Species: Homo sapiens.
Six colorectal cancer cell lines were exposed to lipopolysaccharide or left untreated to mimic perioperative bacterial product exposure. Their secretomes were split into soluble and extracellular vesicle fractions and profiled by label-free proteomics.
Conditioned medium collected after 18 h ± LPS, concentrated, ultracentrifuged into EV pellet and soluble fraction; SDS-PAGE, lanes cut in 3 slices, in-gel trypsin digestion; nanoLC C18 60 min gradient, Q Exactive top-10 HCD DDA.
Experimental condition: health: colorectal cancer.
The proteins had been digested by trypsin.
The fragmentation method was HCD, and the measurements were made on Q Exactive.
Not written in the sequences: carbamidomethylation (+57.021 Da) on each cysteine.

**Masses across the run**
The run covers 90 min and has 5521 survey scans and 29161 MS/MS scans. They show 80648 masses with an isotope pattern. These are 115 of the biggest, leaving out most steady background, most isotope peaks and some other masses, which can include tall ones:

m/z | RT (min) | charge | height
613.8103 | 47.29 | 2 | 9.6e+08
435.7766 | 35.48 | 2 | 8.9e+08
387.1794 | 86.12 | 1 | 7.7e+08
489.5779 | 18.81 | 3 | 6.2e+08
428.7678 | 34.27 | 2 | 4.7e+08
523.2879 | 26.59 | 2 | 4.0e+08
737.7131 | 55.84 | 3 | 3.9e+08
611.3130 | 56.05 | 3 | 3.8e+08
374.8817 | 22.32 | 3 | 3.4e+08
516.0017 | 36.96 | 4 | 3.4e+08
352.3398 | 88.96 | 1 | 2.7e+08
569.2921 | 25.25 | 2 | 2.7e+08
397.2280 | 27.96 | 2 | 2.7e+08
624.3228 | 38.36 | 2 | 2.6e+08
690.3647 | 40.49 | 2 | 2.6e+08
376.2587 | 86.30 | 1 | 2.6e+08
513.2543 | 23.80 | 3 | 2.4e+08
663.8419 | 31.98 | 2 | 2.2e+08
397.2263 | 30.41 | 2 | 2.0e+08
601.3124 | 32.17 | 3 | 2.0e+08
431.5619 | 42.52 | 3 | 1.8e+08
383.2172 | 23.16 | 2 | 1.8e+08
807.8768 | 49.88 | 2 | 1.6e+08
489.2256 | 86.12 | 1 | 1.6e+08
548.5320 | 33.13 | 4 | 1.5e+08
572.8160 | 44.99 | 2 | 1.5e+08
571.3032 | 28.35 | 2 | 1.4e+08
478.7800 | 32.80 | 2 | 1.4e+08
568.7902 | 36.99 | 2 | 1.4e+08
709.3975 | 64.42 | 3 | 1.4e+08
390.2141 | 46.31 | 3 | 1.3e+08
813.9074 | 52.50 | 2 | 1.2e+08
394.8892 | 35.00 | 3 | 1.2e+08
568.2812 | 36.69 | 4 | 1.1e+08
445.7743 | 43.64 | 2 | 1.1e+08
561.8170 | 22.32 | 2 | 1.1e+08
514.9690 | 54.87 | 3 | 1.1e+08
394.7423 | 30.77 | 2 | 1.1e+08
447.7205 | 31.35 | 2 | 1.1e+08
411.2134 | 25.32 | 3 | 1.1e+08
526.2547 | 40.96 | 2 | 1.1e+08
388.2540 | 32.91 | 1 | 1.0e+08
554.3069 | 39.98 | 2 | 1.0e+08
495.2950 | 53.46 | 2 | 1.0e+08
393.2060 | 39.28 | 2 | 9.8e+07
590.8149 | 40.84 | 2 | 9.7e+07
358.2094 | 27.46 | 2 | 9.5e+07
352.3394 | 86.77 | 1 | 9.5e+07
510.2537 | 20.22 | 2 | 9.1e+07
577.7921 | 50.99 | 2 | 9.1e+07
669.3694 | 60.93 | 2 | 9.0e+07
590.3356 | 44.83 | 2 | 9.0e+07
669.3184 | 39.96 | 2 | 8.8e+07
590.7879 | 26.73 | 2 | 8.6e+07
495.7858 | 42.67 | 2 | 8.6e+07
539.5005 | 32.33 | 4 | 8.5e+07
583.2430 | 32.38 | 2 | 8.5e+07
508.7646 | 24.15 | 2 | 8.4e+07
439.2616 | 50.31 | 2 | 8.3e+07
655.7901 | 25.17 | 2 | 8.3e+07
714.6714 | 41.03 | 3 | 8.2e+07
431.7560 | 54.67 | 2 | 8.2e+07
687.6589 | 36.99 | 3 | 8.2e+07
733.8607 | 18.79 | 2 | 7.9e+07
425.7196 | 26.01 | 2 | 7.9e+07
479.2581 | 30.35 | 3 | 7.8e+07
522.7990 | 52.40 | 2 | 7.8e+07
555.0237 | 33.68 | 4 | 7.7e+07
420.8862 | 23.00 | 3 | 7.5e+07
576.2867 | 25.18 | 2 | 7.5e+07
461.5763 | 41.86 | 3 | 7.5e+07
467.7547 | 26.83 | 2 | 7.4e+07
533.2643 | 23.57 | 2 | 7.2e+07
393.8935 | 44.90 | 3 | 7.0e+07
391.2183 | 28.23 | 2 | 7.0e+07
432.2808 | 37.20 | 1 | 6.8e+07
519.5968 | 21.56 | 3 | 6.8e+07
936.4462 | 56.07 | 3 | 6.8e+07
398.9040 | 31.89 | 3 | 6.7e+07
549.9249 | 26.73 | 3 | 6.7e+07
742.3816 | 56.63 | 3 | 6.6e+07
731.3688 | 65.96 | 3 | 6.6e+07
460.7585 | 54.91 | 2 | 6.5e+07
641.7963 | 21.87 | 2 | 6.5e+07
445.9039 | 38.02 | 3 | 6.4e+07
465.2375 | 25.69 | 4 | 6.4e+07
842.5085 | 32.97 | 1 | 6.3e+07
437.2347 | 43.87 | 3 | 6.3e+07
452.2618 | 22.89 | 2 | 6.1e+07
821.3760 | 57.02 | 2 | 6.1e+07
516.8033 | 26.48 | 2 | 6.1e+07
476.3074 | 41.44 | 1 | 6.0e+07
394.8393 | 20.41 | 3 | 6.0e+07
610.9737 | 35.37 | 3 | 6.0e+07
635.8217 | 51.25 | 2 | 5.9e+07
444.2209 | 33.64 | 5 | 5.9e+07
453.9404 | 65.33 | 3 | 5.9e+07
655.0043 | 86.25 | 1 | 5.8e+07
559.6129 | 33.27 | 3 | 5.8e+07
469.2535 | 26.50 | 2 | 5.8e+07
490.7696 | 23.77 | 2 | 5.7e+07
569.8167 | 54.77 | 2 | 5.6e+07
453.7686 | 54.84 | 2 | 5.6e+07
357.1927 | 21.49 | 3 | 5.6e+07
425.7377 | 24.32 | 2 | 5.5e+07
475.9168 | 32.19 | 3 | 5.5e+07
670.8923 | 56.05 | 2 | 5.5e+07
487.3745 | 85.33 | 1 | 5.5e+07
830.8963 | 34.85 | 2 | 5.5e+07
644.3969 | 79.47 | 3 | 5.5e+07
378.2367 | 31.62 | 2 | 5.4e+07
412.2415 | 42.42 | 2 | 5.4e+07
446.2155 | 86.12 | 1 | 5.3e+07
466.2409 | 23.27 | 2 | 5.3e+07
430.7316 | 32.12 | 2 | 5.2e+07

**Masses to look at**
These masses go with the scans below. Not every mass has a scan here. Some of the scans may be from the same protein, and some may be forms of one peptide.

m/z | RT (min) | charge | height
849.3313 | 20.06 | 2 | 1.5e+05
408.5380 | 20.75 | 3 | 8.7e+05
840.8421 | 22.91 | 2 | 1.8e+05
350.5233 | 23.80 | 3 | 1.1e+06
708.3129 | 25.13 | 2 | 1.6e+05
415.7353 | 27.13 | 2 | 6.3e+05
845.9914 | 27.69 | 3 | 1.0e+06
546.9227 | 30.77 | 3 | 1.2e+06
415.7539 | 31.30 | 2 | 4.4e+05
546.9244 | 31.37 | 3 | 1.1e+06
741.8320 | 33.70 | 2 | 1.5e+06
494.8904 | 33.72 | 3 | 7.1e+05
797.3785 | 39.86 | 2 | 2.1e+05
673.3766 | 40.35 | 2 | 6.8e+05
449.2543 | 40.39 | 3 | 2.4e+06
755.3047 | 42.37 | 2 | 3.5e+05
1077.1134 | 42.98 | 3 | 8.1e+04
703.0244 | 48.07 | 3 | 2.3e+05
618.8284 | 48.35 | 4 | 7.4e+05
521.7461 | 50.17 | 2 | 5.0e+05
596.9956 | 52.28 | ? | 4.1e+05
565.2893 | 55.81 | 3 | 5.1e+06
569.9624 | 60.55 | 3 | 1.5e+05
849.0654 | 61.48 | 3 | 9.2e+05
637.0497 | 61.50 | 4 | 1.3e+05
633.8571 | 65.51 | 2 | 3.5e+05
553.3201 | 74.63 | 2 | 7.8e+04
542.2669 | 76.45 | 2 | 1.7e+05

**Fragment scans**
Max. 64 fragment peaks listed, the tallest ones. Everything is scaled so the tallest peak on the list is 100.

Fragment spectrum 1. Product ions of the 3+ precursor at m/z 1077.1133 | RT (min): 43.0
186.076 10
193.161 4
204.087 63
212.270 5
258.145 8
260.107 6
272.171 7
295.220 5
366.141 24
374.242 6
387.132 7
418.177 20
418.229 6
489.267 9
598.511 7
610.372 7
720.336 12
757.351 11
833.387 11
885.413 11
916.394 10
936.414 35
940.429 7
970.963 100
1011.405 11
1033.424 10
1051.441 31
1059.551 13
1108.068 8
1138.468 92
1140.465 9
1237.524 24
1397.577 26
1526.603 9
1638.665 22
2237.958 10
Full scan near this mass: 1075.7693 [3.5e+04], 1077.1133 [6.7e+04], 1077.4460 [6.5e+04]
Peak labels: 374.24: y3 +NLK; 489.27: y4 +D; 720.34: y6 +CA; 936.41: y8 +SE; 1051.44: y9 +D; 1138.47: y10 +S; 1237.52: y11 +V; 1397.58: y12 +C; 1526.60: y13 +E; 258.15: b3 +TGV; 418.18: b4 +C; 757.35: b7 +PEL; 885.41: b8 +Q; 1033.42: y9-H2O; 260.11: internal-VC; 387.13: internal-CPE
Ranked matches: {"TGVCPELQADQNCTQECVSDSECADNLK at M+1": "85%"}

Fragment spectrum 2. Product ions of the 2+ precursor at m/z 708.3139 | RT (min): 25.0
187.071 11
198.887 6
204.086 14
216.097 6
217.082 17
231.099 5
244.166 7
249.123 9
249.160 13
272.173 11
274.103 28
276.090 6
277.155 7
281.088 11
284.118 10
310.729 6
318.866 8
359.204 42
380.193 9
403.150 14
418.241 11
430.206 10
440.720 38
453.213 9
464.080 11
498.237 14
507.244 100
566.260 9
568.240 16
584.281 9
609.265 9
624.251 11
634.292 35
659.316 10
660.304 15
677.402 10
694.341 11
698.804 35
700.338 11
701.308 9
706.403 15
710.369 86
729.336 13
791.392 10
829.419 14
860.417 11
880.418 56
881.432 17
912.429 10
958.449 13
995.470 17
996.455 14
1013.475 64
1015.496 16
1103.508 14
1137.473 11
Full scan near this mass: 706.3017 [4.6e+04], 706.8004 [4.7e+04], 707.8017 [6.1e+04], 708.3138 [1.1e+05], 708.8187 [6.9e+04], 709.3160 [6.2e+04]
Peak labels: 272.17: y2 +PR; 359.20: y3 +S; 634.29: y5 +GW[+31.9898]; 430.21: y7++ +PQ; 1013.48: y9 +PG; 507.24: y9++; 217.08: b2 +TD; 274.10: b3 +G; 403.15: b4 +E; 995.47: y9-H2O; 996.46: y9-NH3; 498.24: y9-H2O++; 380.19: internal-PGPQ
Ranked matches: {"TDGEPGPQGW[+31.9898]SPR": "90%"}

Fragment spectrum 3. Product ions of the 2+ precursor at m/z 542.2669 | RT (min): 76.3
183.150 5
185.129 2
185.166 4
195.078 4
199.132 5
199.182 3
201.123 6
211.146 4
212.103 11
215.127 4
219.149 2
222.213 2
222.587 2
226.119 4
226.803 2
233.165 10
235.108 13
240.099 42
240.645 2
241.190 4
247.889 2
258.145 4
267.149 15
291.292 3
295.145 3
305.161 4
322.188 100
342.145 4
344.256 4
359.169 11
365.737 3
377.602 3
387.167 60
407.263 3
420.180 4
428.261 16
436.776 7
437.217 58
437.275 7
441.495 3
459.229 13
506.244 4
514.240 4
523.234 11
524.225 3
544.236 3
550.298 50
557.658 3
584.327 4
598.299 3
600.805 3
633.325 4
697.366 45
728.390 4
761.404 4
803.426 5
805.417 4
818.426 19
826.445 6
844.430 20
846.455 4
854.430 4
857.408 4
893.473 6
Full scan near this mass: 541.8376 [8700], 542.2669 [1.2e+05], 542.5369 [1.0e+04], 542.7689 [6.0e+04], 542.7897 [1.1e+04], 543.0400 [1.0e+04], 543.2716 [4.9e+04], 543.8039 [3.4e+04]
Peak labels: 322.19: y2 +FR; 437.22: y3 +D; 550.30: y4 +I; 697.37: y5 +F; 844.43: y6 +F; 240.10: b2 +[-17.0265]-QQ; 387.17: b3 +F; 305.16: y2-NH3; 212.10: a2; 359.17: a3; 267.15: internal-FF-CO; 295.15: internal-FF
Ranked matches: {"[-17.0265]-QQFFIDFR": "99%"}

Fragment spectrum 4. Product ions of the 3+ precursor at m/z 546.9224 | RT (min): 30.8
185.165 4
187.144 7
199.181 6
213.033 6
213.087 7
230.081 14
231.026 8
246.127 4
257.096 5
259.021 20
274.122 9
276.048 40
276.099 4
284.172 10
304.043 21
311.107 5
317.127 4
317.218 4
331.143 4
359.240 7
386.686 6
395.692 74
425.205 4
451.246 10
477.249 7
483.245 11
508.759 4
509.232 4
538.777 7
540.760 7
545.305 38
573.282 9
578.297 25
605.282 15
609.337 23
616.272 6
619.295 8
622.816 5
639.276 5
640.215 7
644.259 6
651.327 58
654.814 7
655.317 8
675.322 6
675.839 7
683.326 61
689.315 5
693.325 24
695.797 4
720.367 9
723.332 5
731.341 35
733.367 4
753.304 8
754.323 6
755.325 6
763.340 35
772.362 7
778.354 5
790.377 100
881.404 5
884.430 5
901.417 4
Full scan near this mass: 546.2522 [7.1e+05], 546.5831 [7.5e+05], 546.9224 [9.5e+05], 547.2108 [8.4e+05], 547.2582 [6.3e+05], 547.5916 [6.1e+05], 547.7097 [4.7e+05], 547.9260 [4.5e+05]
Peak labels: 483.25: y8++; 540.76: y9++ +D; 605.28: y10++ +E; 654.81: y11++ +V; 683.33: y12++ +G; 763.34: y13++ +C; 509.23: y13+++; 274.12: b2 +IC; 331.14: b3 +G; 778.35: y6-NH3; 451.25: y8-CH4SO++; 508.76: y9-CH4SO++; 573.28: y10-CH4SO++; 622.82: y11-CH4SO++; 651.33: y12-CH4SO++; 731.34: y13-CH4SO++; 246.13: a2; 655.32: y11++ M+1
Ranked matches: {"ICGVEDAVSEM[+15.9949]TRR": "90%"}

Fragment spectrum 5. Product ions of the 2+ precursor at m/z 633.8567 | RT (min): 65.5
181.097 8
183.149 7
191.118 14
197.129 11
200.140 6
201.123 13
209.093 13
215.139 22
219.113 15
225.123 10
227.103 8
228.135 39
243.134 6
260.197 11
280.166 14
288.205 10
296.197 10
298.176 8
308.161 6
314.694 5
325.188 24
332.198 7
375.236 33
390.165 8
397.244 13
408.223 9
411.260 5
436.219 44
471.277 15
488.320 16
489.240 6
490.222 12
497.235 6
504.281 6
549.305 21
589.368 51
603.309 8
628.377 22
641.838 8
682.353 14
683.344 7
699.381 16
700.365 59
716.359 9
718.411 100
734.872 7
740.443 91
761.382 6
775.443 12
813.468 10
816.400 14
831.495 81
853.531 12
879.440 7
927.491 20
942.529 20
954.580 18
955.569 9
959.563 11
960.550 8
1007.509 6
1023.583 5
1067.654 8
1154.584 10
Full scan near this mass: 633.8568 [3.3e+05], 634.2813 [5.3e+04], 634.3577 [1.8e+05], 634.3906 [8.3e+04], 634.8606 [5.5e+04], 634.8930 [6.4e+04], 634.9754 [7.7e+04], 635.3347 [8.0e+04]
Peak labels: 436.22: y4; 549.31: y5 +I; 718.41: b6; 831.50: b7 +I
Ranked matches: {"KFISEIISSSR": "60%"}

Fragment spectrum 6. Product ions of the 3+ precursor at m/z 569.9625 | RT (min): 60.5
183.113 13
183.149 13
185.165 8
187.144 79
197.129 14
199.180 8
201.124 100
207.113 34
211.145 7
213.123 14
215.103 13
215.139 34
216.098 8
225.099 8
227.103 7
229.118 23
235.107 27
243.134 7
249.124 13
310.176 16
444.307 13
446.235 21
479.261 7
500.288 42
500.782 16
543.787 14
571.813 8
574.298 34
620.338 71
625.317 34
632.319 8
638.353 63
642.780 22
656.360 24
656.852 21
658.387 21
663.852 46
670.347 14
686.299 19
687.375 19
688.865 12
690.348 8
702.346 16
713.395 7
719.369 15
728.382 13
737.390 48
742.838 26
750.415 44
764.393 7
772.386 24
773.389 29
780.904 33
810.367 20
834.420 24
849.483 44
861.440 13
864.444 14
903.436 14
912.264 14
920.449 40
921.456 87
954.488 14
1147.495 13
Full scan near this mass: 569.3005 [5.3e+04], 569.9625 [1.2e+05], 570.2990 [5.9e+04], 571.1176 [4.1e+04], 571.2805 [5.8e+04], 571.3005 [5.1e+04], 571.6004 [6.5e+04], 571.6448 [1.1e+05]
Peak labels: 444.31: y3 +IRR; 500.29: y8++; 571.81: y9++ +E[+14.0157]; 620.34: y10++ +P; 663.85: y11++ +S; 737.39: y12++ +F; 780.90: y13++ +S; 235.11: b2 +FS; 728.38: y12-H2O++; 772.39: y13-NH3++; 207.11: a2
Ranked matches: {"FSFSPE[+14.0157]PTLEDIRR": "85%"}

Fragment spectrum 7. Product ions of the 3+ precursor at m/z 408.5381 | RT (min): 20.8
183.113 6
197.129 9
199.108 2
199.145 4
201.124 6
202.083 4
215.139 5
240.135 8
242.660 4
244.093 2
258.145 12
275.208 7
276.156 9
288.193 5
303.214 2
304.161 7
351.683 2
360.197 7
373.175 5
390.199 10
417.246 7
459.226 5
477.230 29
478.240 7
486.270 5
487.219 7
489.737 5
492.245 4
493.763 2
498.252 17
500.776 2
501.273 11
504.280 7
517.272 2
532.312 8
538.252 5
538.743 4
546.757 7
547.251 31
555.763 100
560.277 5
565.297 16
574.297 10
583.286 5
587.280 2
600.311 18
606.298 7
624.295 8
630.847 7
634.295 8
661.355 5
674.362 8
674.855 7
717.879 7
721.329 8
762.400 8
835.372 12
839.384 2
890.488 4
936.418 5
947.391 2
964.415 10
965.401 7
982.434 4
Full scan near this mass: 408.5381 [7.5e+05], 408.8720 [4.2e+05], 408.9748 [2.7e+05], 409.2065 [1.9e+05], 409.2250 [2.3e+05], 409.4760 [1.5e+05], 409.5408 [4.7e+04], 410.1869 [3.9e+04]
Peak labels: 276.16: y2 +EK; 390.20: y3 +N; 477.23: y4 +S; 624.30: y5 +F; 839.38: y7 +TN; 498.25: y8++ +R; 555.76: y9++ +D; 486.27: b4; 600.31: b5 +N; 258.15: y2-H2O; 373.18: y3-NH3; 459.23: y4-H2O; 489.74: y8-NH3++; 546.76: y9-H2O++; 547.25: y9-NH3++; 583.29: b5-NH3; 201.12: a2; 202.08: internal-SN; 244.09: internal-NE
Ranked matches: {"IDRTNFSNEK": "99%"}

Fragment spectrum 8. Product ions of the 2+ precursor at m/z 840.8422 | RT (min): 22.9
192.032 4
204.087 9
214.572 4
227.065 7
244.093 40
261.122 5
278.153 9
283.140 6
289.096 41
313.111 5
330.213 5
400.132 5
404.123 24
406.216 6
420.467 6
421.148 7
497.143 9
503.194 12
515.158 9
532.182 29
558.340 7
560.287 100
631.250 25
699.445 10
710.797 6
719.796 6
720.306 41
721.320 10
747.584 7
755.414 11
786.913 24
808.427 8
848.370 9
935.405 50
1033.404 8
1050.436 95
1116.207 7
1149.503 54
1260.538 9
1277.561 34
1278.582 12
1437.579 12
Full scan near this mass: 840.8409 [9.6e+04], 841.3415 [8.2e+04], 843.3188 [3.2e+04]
Peak labels: 278.15: y2 +MK; 406.22: y3 +Q; 560.29: y5 +PG; 848.37: y7 +QC; 935.41: y8 +S; 1050.44: y9 +D; 1149.50: y10 +V; 1277.56: y11 +Q; 1437.58: y12 +C; 244.09: b2 +DQ; 404.12: b3 +C; 532.18: b4 +Q; 631.25: b5 +V; 1033.40: y9-NH3; 1260.54: y11-NH3; 227.07: b2-NH3; 515.16: b4-NH3; 283.14: internal-PGQ; 289.10: internal-QC; 503.19: internal-CQVD
Ranked matches: {"DQCQVDSQCPGQMK": "99%"}

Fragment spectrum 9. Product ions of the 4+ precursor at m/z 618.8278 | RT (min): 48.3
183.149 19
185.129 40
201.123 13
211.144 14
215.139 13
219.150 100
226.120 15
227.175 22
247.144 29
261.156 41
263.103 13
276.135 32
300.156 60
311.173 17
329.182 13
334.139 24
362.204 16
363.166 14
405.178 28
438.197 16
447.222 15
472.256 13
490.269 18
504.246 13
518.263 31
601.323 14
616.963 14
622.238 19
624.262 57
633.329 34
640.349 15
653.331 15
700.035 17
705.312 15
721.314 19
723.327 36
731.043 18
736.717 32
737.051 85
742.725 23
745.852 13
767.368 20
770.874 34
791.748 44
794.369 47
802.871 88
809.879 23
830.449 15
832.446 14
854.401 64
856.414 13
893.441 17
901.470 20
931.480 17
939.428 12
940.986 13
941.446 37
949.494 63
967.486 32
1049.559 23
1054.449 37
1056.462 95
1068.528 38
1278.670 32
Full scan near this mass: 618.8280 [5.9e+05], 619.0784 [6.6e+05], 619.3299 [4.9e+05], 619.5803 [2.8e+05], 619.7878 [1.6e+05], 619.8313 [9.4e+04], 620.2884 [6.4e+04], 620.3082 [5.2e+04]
Peak labels: 261.16: y2 +NK; 362.20: y3 +T; 490.27: y4 +Q; 653.33: y5 +Y; 767.37: y6 +N; 854.40: y7 +S; 967.49: y8 +L; 1068.53: y9 +T; 1278.67: y11 +PL; 832.45: y14++ +E[+14.0157]NK; 949.49: y16++ +PH; 633.33: y16+++; 1049.56: y18++ +SL; 700.04: y18+++; 742.73: y19+++ +Q; 791.75: y20+++ +F; 247.14: b2 +VF; 472.26: y4-H2O; 940.99: y16-NH3++; 219.15: a2; 311.17: internal-QSL-H2O; 329.18: internal-QSL; 363.17: internal-FQS
Ranked matches: {"VFQSLPHE[+14.0157]NKPLTLSNYQTNK": "80%", "VFQSLPHENK[+14.0157]PLTLSNYQTNK": "5%"}
Same sequence; the site is what is uncertain.

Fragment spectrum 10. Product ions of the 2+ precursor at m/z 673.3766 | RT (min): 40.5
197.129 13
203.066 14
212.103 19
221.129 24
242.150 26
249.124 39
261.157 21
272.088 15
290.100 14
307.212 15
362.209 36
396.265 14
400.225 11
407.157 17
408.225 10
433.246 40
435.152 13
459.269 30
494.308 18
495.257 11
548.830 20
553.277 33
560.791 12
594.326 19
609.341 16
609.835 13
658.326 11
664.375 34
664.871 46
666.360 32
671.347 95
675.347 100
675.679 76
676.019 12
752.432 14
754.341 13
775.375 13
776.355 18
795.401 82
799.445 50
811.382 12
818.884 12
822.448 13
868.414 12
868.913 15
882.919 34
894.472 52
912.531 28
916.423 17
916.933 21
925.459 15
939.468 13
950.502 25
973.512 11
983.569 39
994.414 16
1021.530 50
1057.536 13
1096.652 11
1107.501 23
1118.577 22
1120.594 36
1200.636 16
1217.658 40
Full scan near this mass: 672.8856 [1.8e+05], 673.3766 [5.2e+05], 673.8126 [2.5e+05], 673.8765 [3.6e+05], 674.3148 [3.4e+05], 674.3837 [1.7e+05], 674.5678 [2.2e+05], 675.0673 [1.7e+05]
Peak labels: 261.16: y2 +NK; 408.23: y3 +F; 495.26: y4 +S; 594.33: y5 +V; 822.45: y7 +LD; 950.50: y9 +GA; 1021.53: y10 +A; 1120.59: y11 +V; 1217.66: y12 +P; 609.34: y12++; 396.27: b4; 752.43: b8; 1200.64: y12-NH3; 307.21: b3-H2O; 664.38: precursor-H2O++; 664.87: precursor-NH3++; 242.15: internal-GAL
Ranked matches: {"KPVAGALDVSFNK": "99%"}

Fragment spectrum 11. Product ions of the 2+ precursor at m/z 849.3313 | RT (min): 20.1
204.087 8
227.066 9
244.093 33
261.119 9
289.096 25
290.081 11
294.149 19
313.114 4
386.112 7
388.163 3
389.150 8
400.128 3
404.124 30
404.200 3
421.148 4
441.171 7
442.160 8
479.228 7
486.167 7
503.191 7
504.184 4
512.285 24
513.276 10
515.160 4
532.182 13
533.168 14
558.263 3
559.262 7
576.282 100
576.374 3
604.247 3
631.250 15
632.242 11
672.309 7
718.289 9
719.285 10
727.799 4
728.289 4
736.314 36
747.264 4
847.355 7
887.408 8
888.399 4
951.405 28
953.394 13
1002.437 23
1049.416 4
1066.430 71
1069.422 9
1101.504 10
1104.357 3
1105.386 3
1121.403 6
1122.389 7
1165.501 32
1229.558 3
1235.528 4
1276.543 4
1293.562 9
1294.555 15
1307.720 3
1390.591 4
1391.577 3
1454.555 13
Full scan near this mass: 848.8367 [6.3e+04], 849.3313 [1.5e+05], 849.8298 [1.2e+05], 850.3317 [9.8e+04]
Relative to scan 8, the neutral mass is about 16.98 Da heavier. Shared peaks include scan 8's b2 and b3. Moved by the same mass: scan 8's y11 to 1294.56.
Peak labels: 294.15: y2 +M[+15.9949]K; 479.23: y4 +GQ; 576.28: y5 +P; 736.31: y6 +C; 951.41: y8 +SQ; 1066.43: y9 +D; 1165.50: y10 +V; 1294.56: y11 +Q[+0.9840]; 244.09: b2 +DQ; 404.12: b3 +C; 533.17: b4 +Q[+0.9840]; 632.24: b5 +V; 747.26: b6 +D; 1122.39: b9 +SQC; 404.20: y3-H2O; 512.29: y5-CH4SO; 559.26: y5-NH3; 719.29: y6-NH3; 887.41: y8-CH4SO; 1002.44: y9-CH4SO; 1101.50: y10-CH4SO; 1276.54: y11-H2O; 227.07: b2-NH3; 386.11: b3-H2O; 515.16: b4-H2O; 289.10: internal-QC; 290.08: internal-CQ[+0.9840]; 389.15: internal-CQ[+0.9840]V
Ranked matches: {"DQCQ[+0.9840]VDSQCPGQM[+15.9949]K": "99%"}

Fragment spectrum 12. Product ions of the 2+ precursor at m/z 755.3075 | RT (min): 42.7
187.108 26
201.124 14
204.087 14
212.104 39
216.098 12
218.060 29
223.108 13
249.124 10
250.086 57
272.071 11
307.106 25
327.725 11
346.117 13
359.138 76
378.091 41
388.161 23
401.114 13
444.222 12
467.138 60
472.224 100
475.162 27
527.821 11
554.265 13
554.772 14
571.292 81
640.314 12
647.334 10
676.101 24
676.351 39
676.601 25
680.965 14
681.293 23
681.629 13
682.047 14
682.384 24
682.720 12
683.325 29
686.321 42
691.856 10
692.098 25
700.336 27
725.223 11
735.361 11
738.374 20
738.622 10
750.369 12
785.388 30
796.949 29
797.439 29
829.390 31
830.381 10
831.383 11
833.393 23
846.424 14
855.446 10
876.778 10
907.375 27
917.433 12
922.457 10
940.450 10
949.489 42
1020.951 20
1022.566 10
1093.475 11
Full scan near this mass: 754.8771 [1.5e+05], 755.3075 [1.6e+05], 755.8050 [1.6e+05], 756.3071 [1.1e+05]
Peak labels: 250.09: y2 +CA; 307.11: y3 +G; 467.14: y4 +C; 725.22: y6 +EE; 686.32: b6; 785.39: b7 +V; 187.11: a2
Ranked matches: {"DVPNM[+15.9949]IVEECGCA": "90%"}

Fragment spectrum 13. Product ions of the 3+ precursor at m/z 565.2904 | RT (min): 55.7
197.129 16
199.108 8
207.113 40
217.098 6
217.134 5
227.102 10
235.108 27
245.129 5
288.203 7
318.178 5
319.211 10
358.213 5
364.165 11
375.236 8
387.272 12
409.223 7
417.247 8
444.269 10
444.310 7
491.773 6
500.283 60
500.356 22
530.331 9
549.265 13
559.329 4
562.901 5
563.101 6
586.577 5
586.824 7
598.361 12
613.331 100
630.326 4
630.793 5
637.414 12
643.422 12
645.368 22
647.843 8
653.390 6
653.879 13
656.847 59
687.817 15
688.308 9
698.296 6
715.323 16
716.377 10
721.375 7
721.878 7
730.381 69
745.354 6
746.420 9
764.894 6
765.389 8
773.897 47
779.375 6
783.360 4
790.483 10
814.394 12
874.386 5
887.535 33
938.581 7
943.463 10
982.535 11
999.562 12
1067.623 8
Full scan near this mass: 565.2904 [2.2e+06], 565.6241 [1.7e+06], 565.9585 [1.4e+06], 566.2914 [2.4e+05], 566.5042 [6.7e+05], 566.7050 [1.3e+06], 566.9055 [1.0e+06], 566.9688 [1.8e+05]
Against scan 6, this peptide measures about 14.02 Da lighter. The peaks in common include scan 6's b2 and y8++. Moved by the same mass, divided by the ion's charge: that scan's y10++ to 613.33, y11++ to 656.85, y12++ to 730.38, y13++ to 773.90.
Peak labels: 559.33: y4; 999.56: y8; 500.28: y8++; 613.33: y10++ +PE; 656.85: y11++ +S; 730.38: y12++ +F; 773.90: y13++ +S; 235.11: b2 +FS; 982.54: y8-NH3; 491.77: y8-NH3++; 647.84: y11-H2O++; 721.38: y12-H2O++; 764.89: y13-H2O++; 765.39: y13-NH3++; 217.10: b2-H2O; 364.17: b3-H2O; 207.11: a2; 199.11: internal-PT; 227.10: internal-PE; 721.88: y12-H2O++ M+1
Ranked matches: {"FSFSPEPTLEDIRR": "99%"}

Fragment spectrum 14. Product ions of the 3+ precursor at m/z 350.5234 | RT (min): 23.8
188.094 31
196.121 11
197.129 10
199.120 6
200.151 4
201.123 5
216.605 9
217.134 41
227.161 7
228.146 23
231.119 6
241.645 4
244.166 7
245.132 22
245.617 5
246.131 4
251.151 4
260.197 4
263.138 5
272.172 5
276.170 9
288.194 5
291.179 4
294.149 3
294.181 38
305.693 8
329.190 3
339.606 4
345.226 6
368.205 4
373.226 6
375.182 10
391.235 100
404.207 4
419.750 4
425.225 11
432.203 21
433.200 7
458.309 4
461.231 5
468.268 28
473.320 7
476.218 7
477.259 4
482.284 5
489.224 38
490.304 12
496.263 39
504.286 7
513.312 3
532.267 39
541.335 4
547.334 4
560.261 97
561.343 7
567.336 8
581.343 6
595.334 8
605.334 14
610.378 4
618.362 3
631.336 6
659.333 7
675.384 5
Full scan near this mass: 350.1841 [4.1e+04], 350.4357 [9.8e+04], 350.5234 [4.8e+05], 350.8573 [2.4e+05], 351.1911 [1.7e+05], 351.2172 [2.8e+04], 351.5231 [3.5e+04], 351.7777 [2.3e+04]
Peak labels: 294.18: y2 +FK; 391.24: y3 +P; 196.12: y3++; 490.30: y4 +V; 561.34: y5 +A; 618.36: y6 +G; 675.38: y7 +G; 228.15: b2 +RA; 375.18: b3 +M[+15.9949]; 188.09: b3++; 432.20: b4 +G; 216.61: b4++; 489.22: b5 +G; 560.26: b6 +A; 659.33: b7 +V; 276.17: y2-H2O; 373.23: y3-H2O; 368.21: b4-CH4SO; 425.23: b5-CH4SO; 496.26: b6-CH4SO; 595.33: b7-CH4SO; 200.15: a2; 404.21: a4; 461.23: a5; 532.27: a6; 631.34: a7; 329.19: precursor-CH4SO+++; 197.13: internal-VP
Ranked matches: {"RAM[+15.9949]GGAVPFK": "99%"}

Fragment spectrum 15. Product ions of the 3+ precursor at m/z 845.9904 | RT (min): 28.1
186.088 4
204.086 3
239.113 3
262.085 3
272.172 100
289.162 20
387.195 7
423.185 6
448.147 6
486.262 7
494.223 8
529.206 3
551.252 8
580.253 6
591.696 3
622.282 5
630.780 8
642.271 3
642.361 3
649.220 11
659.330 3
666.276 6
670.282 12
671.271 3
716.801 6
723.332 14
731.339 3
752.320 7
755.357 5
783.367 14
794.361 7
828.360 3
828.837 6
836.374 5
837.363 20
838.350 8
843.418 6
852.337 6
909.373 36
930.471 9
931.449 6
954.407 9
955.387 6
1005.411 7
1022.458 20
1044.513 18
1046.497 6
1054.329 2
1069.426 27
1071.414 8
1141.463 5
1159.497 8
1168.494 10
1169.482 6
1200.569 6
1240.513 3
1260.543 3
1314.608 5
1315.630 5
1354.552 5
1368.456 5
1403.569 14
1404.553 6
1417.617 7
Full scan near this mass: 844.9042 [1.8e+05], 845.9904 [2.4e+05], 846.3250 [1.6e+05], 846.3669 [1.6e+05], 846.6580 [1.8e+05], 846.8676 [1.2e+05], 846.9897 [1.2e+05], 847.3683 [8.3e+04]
Peak labels: 423.19: y3 +M[+15.9949]EK; 494.22: y4 +A; 622.28: y5 +Q; 723.33: y6 +T; 794.36: y7 +A; 954.41: y8 +C; 1069.43: y9 +D; 1168.49: y10 +V; 1354.55: y12 +DA; 186.09: b2 +NA; 1054.33: b9; 1368.46: b12 +QDA; 659.33: y6-CH4SO
Ranked matches: {"NADM[+31.9898]SEDMQQDAVDCATQAM[+15.9949]EK": "45%", "NADMSEDM[+31.9898]QQDAVDCATQAM[+15.9949]EK": "40%"}
Same sequence; the site is what is uncertain.

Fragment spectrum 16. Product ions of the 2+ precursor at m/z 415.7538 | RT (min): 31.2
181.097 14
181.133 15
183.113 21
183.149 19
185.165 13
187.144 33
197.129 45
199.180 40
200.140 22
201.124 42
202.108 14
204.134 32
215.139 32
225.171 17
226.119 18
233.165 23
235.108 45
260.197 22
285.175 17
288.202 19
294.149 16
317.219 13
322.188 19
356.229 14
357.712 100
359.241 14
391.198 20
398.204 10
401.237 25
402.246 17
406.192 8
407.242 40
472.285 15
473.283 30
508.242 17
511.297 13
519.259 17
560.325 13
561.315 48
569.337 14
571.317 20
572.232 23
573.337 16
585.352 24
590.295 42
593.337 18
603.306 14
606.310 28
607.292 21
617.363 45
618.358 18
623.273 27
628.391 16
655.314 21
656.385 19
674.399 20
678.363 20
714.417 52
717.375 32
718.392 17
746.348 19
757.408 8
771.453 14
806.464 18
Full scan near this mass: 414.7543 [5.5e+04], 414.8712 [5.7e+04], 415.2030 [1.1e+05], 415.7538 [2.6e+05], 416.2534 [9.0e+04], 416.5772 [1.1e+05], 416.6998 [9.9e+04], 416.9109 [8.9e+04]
Peak labels: 561.32: y5; 674.40: y6 +L; 585.35: b5; 656.39: b6 +A; 628.39: a6; 407.24: precursor-NH3++
Ranked matches: {"RLPFAAR": "90%"}

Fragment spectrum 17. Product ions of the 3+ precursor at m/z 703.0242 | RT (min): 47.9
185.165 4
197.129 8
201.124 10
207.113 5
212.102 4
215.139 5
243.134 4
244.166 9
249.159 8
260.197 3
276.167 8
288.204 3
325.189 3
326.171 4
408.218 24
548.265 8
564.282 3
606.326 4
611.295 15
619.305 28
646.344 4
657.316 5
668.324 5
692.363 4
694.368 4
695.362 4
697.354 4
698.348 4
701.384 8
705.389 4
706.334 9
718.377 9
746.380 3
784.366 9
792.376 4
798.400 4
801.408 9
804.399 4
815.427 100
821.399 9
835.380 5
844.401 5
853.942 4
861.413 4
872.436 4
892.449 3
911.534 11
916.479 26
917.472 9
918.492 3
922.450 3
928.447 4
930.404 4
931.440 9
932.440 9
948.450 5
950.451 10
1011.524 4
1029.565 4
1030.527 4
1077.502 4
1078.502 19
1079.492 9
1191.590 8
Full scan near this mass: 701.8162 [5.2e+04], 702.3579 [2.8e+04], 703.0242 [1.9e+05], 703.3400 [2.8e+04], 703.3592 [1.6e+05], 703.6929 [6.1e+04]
Peak labels: 276.17: y2 +TR; 548.27: y4 +E[+14.0157]E; 619.31: y5 +A; 718.38: y6 +V; 815.43: y7 +P; 408.22: y7++; 916.48: y8 +T; 1029.57: y9 +L; 692.36: b6; 821.40: b7 +E; 950.45: b8 +E; 1078.50: b9 +Q; 1191.59: b10 +L; 695.36: b12++ +TP; 798.40: y7-NH3; 932.44: b8-H2O; 207.11: a2; 922.45: a8; 697.35: precursor-NH3+++; 197.13: internal-PV; 215.14: internal-LT; 243.13: internal-EL
Ranked matches: {"AYKSELEEQLTPVAE[+14.0157]ETR": "45%", "AYKSELEEQLTPVAEE[+14.0157]TR": "45%"}
Same sequence; the site is what is uncertain.

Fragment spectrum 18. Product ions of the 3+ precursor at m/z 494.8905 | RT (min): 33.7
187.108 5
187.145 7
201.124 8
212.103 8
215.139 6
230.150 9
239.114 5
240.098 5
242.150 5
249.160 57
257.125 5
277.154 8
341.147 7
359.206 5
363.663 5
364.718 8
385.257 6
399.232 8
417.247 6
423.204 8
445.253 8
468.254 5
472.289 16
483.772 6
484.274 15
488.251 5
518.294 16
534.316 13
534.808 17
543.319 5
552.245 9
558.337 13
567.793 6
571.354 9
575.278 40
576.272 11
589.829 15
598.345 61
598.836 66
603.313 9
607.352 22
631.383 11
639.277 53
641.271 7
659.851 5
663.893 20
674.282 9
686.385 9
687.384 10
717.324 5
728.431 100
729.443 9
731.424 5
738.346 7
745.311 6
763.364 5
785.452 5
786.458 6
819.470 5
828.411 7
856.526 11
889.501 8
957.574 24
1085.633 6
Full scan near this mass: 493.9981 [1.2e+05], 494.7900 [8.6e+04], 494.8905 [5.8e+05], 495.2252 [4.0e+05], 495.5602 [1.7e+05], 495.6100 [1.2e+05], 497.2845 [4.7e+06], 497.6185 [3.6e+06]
Peak labels: 423.20: y3 +M[+15.9949]TR; 212.10: y3++; 552.25: y4 +E; 639.28: y5 +S; 738.35: y6 +V; 674.28: b6; 359.21: y3-CH4SO; 575.28: y5-CH4SO
Ranked matches: {"ICGVEDAVSEM[+15.9949]TR": "90%"}

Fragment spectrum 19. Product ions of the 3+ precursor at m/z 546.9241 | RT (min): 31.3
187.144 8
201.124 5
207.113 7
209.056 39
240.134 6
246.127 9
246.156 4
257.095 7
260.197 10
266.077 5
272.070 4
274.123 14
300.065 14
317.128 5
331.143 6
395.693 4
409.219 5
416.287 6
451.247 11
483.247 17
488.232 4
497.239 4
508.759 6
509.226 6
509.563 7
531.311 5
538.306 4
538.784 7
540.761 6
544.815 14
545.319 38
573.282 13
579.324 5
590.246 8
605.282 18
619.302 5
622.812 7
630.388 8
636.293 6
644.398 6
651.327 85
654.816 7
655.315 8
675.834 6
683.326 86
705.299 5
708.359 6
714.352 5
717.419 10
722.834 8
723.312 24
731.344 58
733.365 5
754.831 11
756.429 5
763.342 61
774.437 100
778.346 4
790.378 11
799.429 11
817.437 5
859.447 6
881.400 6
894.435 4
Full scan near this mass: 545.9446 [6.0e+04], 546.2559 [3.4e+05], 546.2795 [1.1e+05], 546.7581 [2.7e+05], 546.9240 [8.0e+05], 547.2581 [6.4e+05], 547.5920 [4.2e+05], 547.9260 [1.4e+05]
Same precursor as scan 4. The peaks in common include scan 4's b2, b3, y8++, y9++, y10++, y11++, y12++ and y13++.
Peak labels: 483.25: y8++; 540.76: y9++ +D; 605.28: y10++ +E; 654.82: y11++ +V; 683.33: y12++ +G; 763.34: y13++ +C; 274.12: b2 +IC; 331.14: b3 +G; 778.35: y6-NH3; 451.25: y8-CH4SO++; 508.76: y9-CH4SO++; 573.28: y10-CH4SO++; 622.81: y11-CH4SO++; 651.33: y12-CH4SO++; 731.34: y13-CH4SO++; 754.83: y13-NH3++; 246.13: a2; 317.13: internal-CGV; 655.32: y11++ M+1
Ranked matches: {"ICGVEDAVSEM[+15.9949]TRR": "99%"}

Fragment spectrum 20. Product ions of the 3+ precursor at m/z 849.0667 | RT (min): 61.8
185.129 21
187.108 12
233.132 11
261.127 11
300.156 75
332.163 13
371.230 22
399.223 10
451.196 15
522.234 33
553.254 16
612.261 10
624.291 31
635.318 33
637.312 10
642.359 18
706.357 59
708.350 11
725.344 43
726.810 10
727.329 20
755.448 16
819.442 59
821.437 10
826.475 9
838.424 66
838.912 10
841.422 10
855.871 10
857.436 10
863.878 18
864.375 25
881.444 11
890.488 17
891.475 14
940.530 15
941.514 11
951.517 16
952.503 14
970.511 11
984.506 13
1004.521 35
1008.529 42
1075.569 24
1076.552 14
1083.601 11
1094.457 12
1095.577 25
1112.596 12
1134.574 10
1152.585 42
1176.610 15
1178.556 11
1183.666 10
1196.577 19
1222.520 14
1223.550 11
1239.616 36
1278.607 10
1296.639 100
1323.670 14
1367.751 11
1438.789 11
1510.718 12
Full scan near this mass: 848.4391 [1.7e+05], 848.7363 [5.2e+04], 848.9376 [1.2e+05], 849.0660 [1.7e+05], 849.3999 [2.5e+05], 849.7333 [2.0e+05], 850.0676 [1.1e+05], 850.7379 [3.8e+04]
Peak labels: 451.20: y3 +M[+15.9949]ER; 522.23: y4 +A; 635.32: y5 +L; 706.36: y6 +A; 819.44: y7 +L; 890.49: y8 +A; 1004.52: y9 +N; 1075.57: y10 +A; 1176.61: y11 +T; 1323.67: y12 +F; 1094.46: b9; 1222.52: b10 +Q; 863.88: b15++; 642.36: y6-CH4SO; 755.45: y7-CH4SO; 826.48: y8-CH4SO; 940.53: y9-CH4SO; 726.81: b12-H2O++; 332.16: internal-LAM[+15.9949]; 864.38: b15++ M+1
Ranked matches: {"EGM[+15.9949]TKEECLQFTANALALAM[+15.9949]ER": "99%"}
Probably mixed in: ALDVGSGSGILTACFAR/2 at m/z 847.93, with 185.13: b2; 300.16: b3; 399.22: b4; 553.25: y4; 624.29: y5; 725.34: y6; 838.42: y7; 857.44: b10; 951.52: y8; 1008.53: y9; 1152.59: y11; 1239.62: y12; 1296.64: y13

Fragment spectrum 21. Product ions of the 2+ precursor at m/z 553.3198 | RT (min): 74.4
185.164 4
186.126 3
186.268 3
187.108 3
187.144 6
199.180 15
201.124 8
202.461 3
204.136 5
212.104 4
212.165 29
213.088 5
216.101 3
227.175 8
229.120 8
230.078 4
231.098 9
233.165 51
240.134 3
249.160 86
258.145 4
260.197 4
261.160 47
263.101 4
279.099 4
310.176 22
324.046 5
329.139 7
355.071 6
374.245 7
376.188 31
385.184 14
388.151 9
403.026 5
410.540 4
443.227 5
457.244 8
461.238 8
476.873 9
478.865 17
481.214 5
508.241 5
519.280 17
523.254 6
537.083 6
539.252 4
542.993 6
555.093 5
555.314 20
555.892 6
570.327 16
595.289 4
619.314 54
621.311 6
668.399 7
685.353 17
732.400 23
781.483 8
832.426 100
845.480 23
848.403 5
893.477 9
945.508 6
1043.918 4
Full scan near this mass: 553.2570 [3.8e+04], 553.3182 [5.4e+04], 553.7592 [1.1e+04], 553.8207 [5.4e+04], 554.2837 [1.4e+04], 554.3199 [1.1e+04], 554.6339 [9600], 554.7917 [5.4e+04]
Peak labels: -
Ranked matches: unidentified

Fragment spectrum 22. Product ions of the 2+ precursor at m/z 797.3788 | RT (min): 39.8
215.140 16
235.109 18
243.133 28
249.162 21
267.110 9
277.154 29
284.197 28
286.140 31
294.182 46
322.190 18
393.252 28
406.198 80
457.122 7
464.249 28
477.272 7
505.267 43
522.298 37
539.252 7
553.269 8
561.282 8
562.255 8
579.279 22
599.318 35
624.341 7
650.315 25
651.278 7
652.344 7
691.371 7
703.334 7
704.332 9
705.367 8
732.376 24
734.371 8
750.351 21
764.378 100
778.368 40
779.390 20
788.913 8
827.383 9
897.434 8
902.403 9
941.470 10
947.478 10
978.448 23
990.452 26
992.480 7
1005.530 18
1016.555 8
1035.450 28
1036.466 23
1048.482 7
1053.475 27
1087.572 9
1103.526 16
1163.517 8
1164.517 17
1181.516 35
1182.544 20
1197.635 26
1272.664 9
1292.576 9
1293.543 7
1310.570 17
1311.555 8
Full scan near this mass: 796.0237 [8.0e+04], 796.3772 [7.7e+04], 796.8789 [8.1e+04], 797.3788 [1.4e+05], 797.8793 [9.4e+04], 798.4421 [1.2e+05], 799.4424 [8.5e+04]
Peak labels: 464.25: y4; 579.28: y5 +D; 650.32: y6 +A; 778.37: y7 +Q; 1053.48: y9 +GW[+31.9898]; 1181.52: y10 +Q; 1310.57: y11 +E; 284.20: b3 +GIL; 562.26: y5-NH3; 978.45: y8-H2O; 1035.45: y9-H2O; 1163.52: y10-H2O; 1164.52: y10-NH3; 1292.58: y11-H2O; 1293.54: y11-NH3; 703.33: y12-H2O++
Ranked matches: {"GILEQGW[+31.9898]QADSTTR": "85%"}

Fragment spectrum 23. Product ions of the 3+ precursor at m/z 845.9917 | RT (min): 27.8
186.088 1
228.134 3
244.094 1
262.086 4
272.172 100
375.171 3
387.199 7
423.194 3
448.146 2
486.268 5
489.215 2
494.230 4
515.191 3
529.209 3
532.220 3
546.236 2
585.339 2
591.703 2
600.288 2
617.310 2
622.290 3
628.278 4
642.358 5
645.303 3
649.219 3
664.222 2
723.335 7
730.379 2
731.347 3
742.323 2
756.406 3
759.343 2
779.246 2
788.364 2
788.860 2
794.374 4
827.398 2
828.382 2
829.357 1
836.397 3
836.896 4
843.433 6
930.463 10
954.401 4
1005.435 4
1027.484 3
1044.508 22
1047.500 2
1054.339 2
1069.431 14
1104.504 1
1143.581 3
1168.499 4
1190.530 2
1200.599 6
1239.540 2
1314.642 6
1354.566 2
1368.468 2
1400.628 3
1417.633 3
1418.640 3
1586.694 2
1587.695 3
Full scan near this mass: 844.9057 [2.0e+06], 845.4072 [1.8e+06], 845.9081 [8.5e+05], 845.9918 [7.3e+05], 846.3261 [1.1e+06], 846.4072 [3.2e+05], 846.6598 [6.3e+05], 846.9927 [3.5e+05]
Peak labels: 423.19: y3 +M[+15.9949]EK; 494.23: y4 +A; 622.29: y5 +Q; 723.34: y6 +T; 794.37: y7 +A; 954.40: y8 +C; 1069.43: y9 +D; 1168.50: y10 +V; 1239.54: y11 +A; 1354.57: y12 +D; 186.09: b2 +NA; 1054.34: b9; 1368.47: b12 +QDA; 730.38: y7-CH4SO; 1005.44: y9-CH4SO; 1104.50: y10-CH4SO
Ranked matches: {"NADM[+31.9898]SEDMQQDAVDCATQAM[+15.9949]EK": "50%", "NADMSEDM[+31.9898]QQDAVDCATQAM[+15.9949]EK": "35%"}
Same sequence; the site is what is uncertain.

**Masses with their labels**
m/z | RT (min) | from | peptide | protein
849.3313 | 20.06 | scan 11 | DQCQ[+0.9840]VDSQCPGQM[+15.9949]K | WFDC2
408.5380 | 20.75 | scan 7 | IDRTNFSNEK | ACYP2
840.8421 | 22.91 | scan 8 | DQCQVDSQCPGQMK | WFDC2
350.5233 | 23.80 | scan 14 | RAM[+15.9949]GGAVPFK | PSPH
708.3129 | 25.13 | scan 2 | TDGEPGPQGW[+31.9898]SPR | DCTPP1
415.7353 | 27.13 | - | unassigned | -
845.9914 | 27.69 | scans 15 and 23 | NADM[+31.9898]SEDMQQDAVDCATQAM[+15.9949]EK (site uncertain) | DYNLL2
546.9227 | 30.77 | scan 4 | ICGVEDAVSEM[+15.9949]TRR | PSPH
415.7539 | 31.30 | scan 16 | RLPFAAR | LGALS8
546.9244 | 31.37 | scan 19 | ICGVEDAVSEM[+15.9949]TRR | PSPH
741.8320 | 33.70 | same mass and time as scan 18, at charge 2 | ICGVEDAVSEM[+15.9949]TR | PSPH
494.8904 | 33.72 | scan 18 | ICGVEDAVSEM[+15.9949]TR | PSPH
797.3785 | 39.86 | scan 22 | GILEQGW[+31.9898]QADSTTR | COPS8
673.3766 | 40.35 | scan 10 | KPVAGALDVSFNK | COPS8
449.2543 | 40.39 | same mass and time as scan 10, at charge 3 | KPVAGALDVSFNK | COPS8
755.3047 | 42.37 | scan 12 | DVPNM[+15.9949]IVEECGCA | INHBB
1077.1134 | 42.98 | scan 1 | TGVCPELQADQNCTQECVSDSECADNLK at M+1 | WFDC2
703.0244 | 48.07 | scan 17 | AYKSELEEQLTPVAE[+14.0157]ETR (site uncertain) | APOE
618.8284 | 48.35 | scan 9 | VFQSLPHE[+14.0157]NKPLTLSNYQTNK (site uncertain) | CSTB
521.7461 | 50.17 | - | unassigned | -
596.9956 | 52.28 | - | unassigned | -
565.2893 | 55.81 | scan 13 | FSFSPEPTLEDIRR | DCTPP1
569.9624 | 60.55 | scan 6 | FSFSPE[+14.0157]PTLEDIRR | DCTPP1
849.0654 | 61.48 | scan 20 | EGM[+15.9949]TKEECLQFTANALALAM[+15.9949]ER | PSMB6
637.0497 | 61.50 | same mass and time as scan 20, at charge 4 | EGM[+15.9949]TKEECLQFTANALALAM[+15.9949]ER | PSMB6
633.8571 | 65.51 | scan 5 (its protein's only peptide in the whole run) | KFISEIISSSR (uncertain) | SPIRE1, if the peptide is right (rests on one peptide)
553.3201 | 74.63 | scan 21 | unassigned | -
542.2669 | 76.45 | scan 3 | [-17.0265]-QQFFIDFR | INHBB

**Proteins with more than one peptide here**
- Scans 1, 8 and 11: 2 peptides of WAP four-disulfide core domain protein 2 (WFDC2, Q14508). These scans cover residues 33-60 and 95-108 of its 124 residues.
- Scans 2, 6 and 13: 2 peptides of dCTP pyrophosphatase 1 (DCTPP1, Q9H773). These scans cover residues 23-36 and 75-87 of its 170 residues.
- Scans 3 and 12: 2 peptides of Inhibin beta B chain (INHBB, P09529). These scans cover residues 306-313 and 395-407 of its 407 residues.
- Scans 4, 14, 18 and 19: 3 peptides of Phosphoserine phosphatase (PSPH, P78330). These scans cover residues 37-59 of its 225 residues.
- Scans 10 and 22: 2 peptides of COP9 signalosome complex subunit 8 (COPS8, Q99627). These scans cover residues 147-160 and 166-178 of its 209 residues.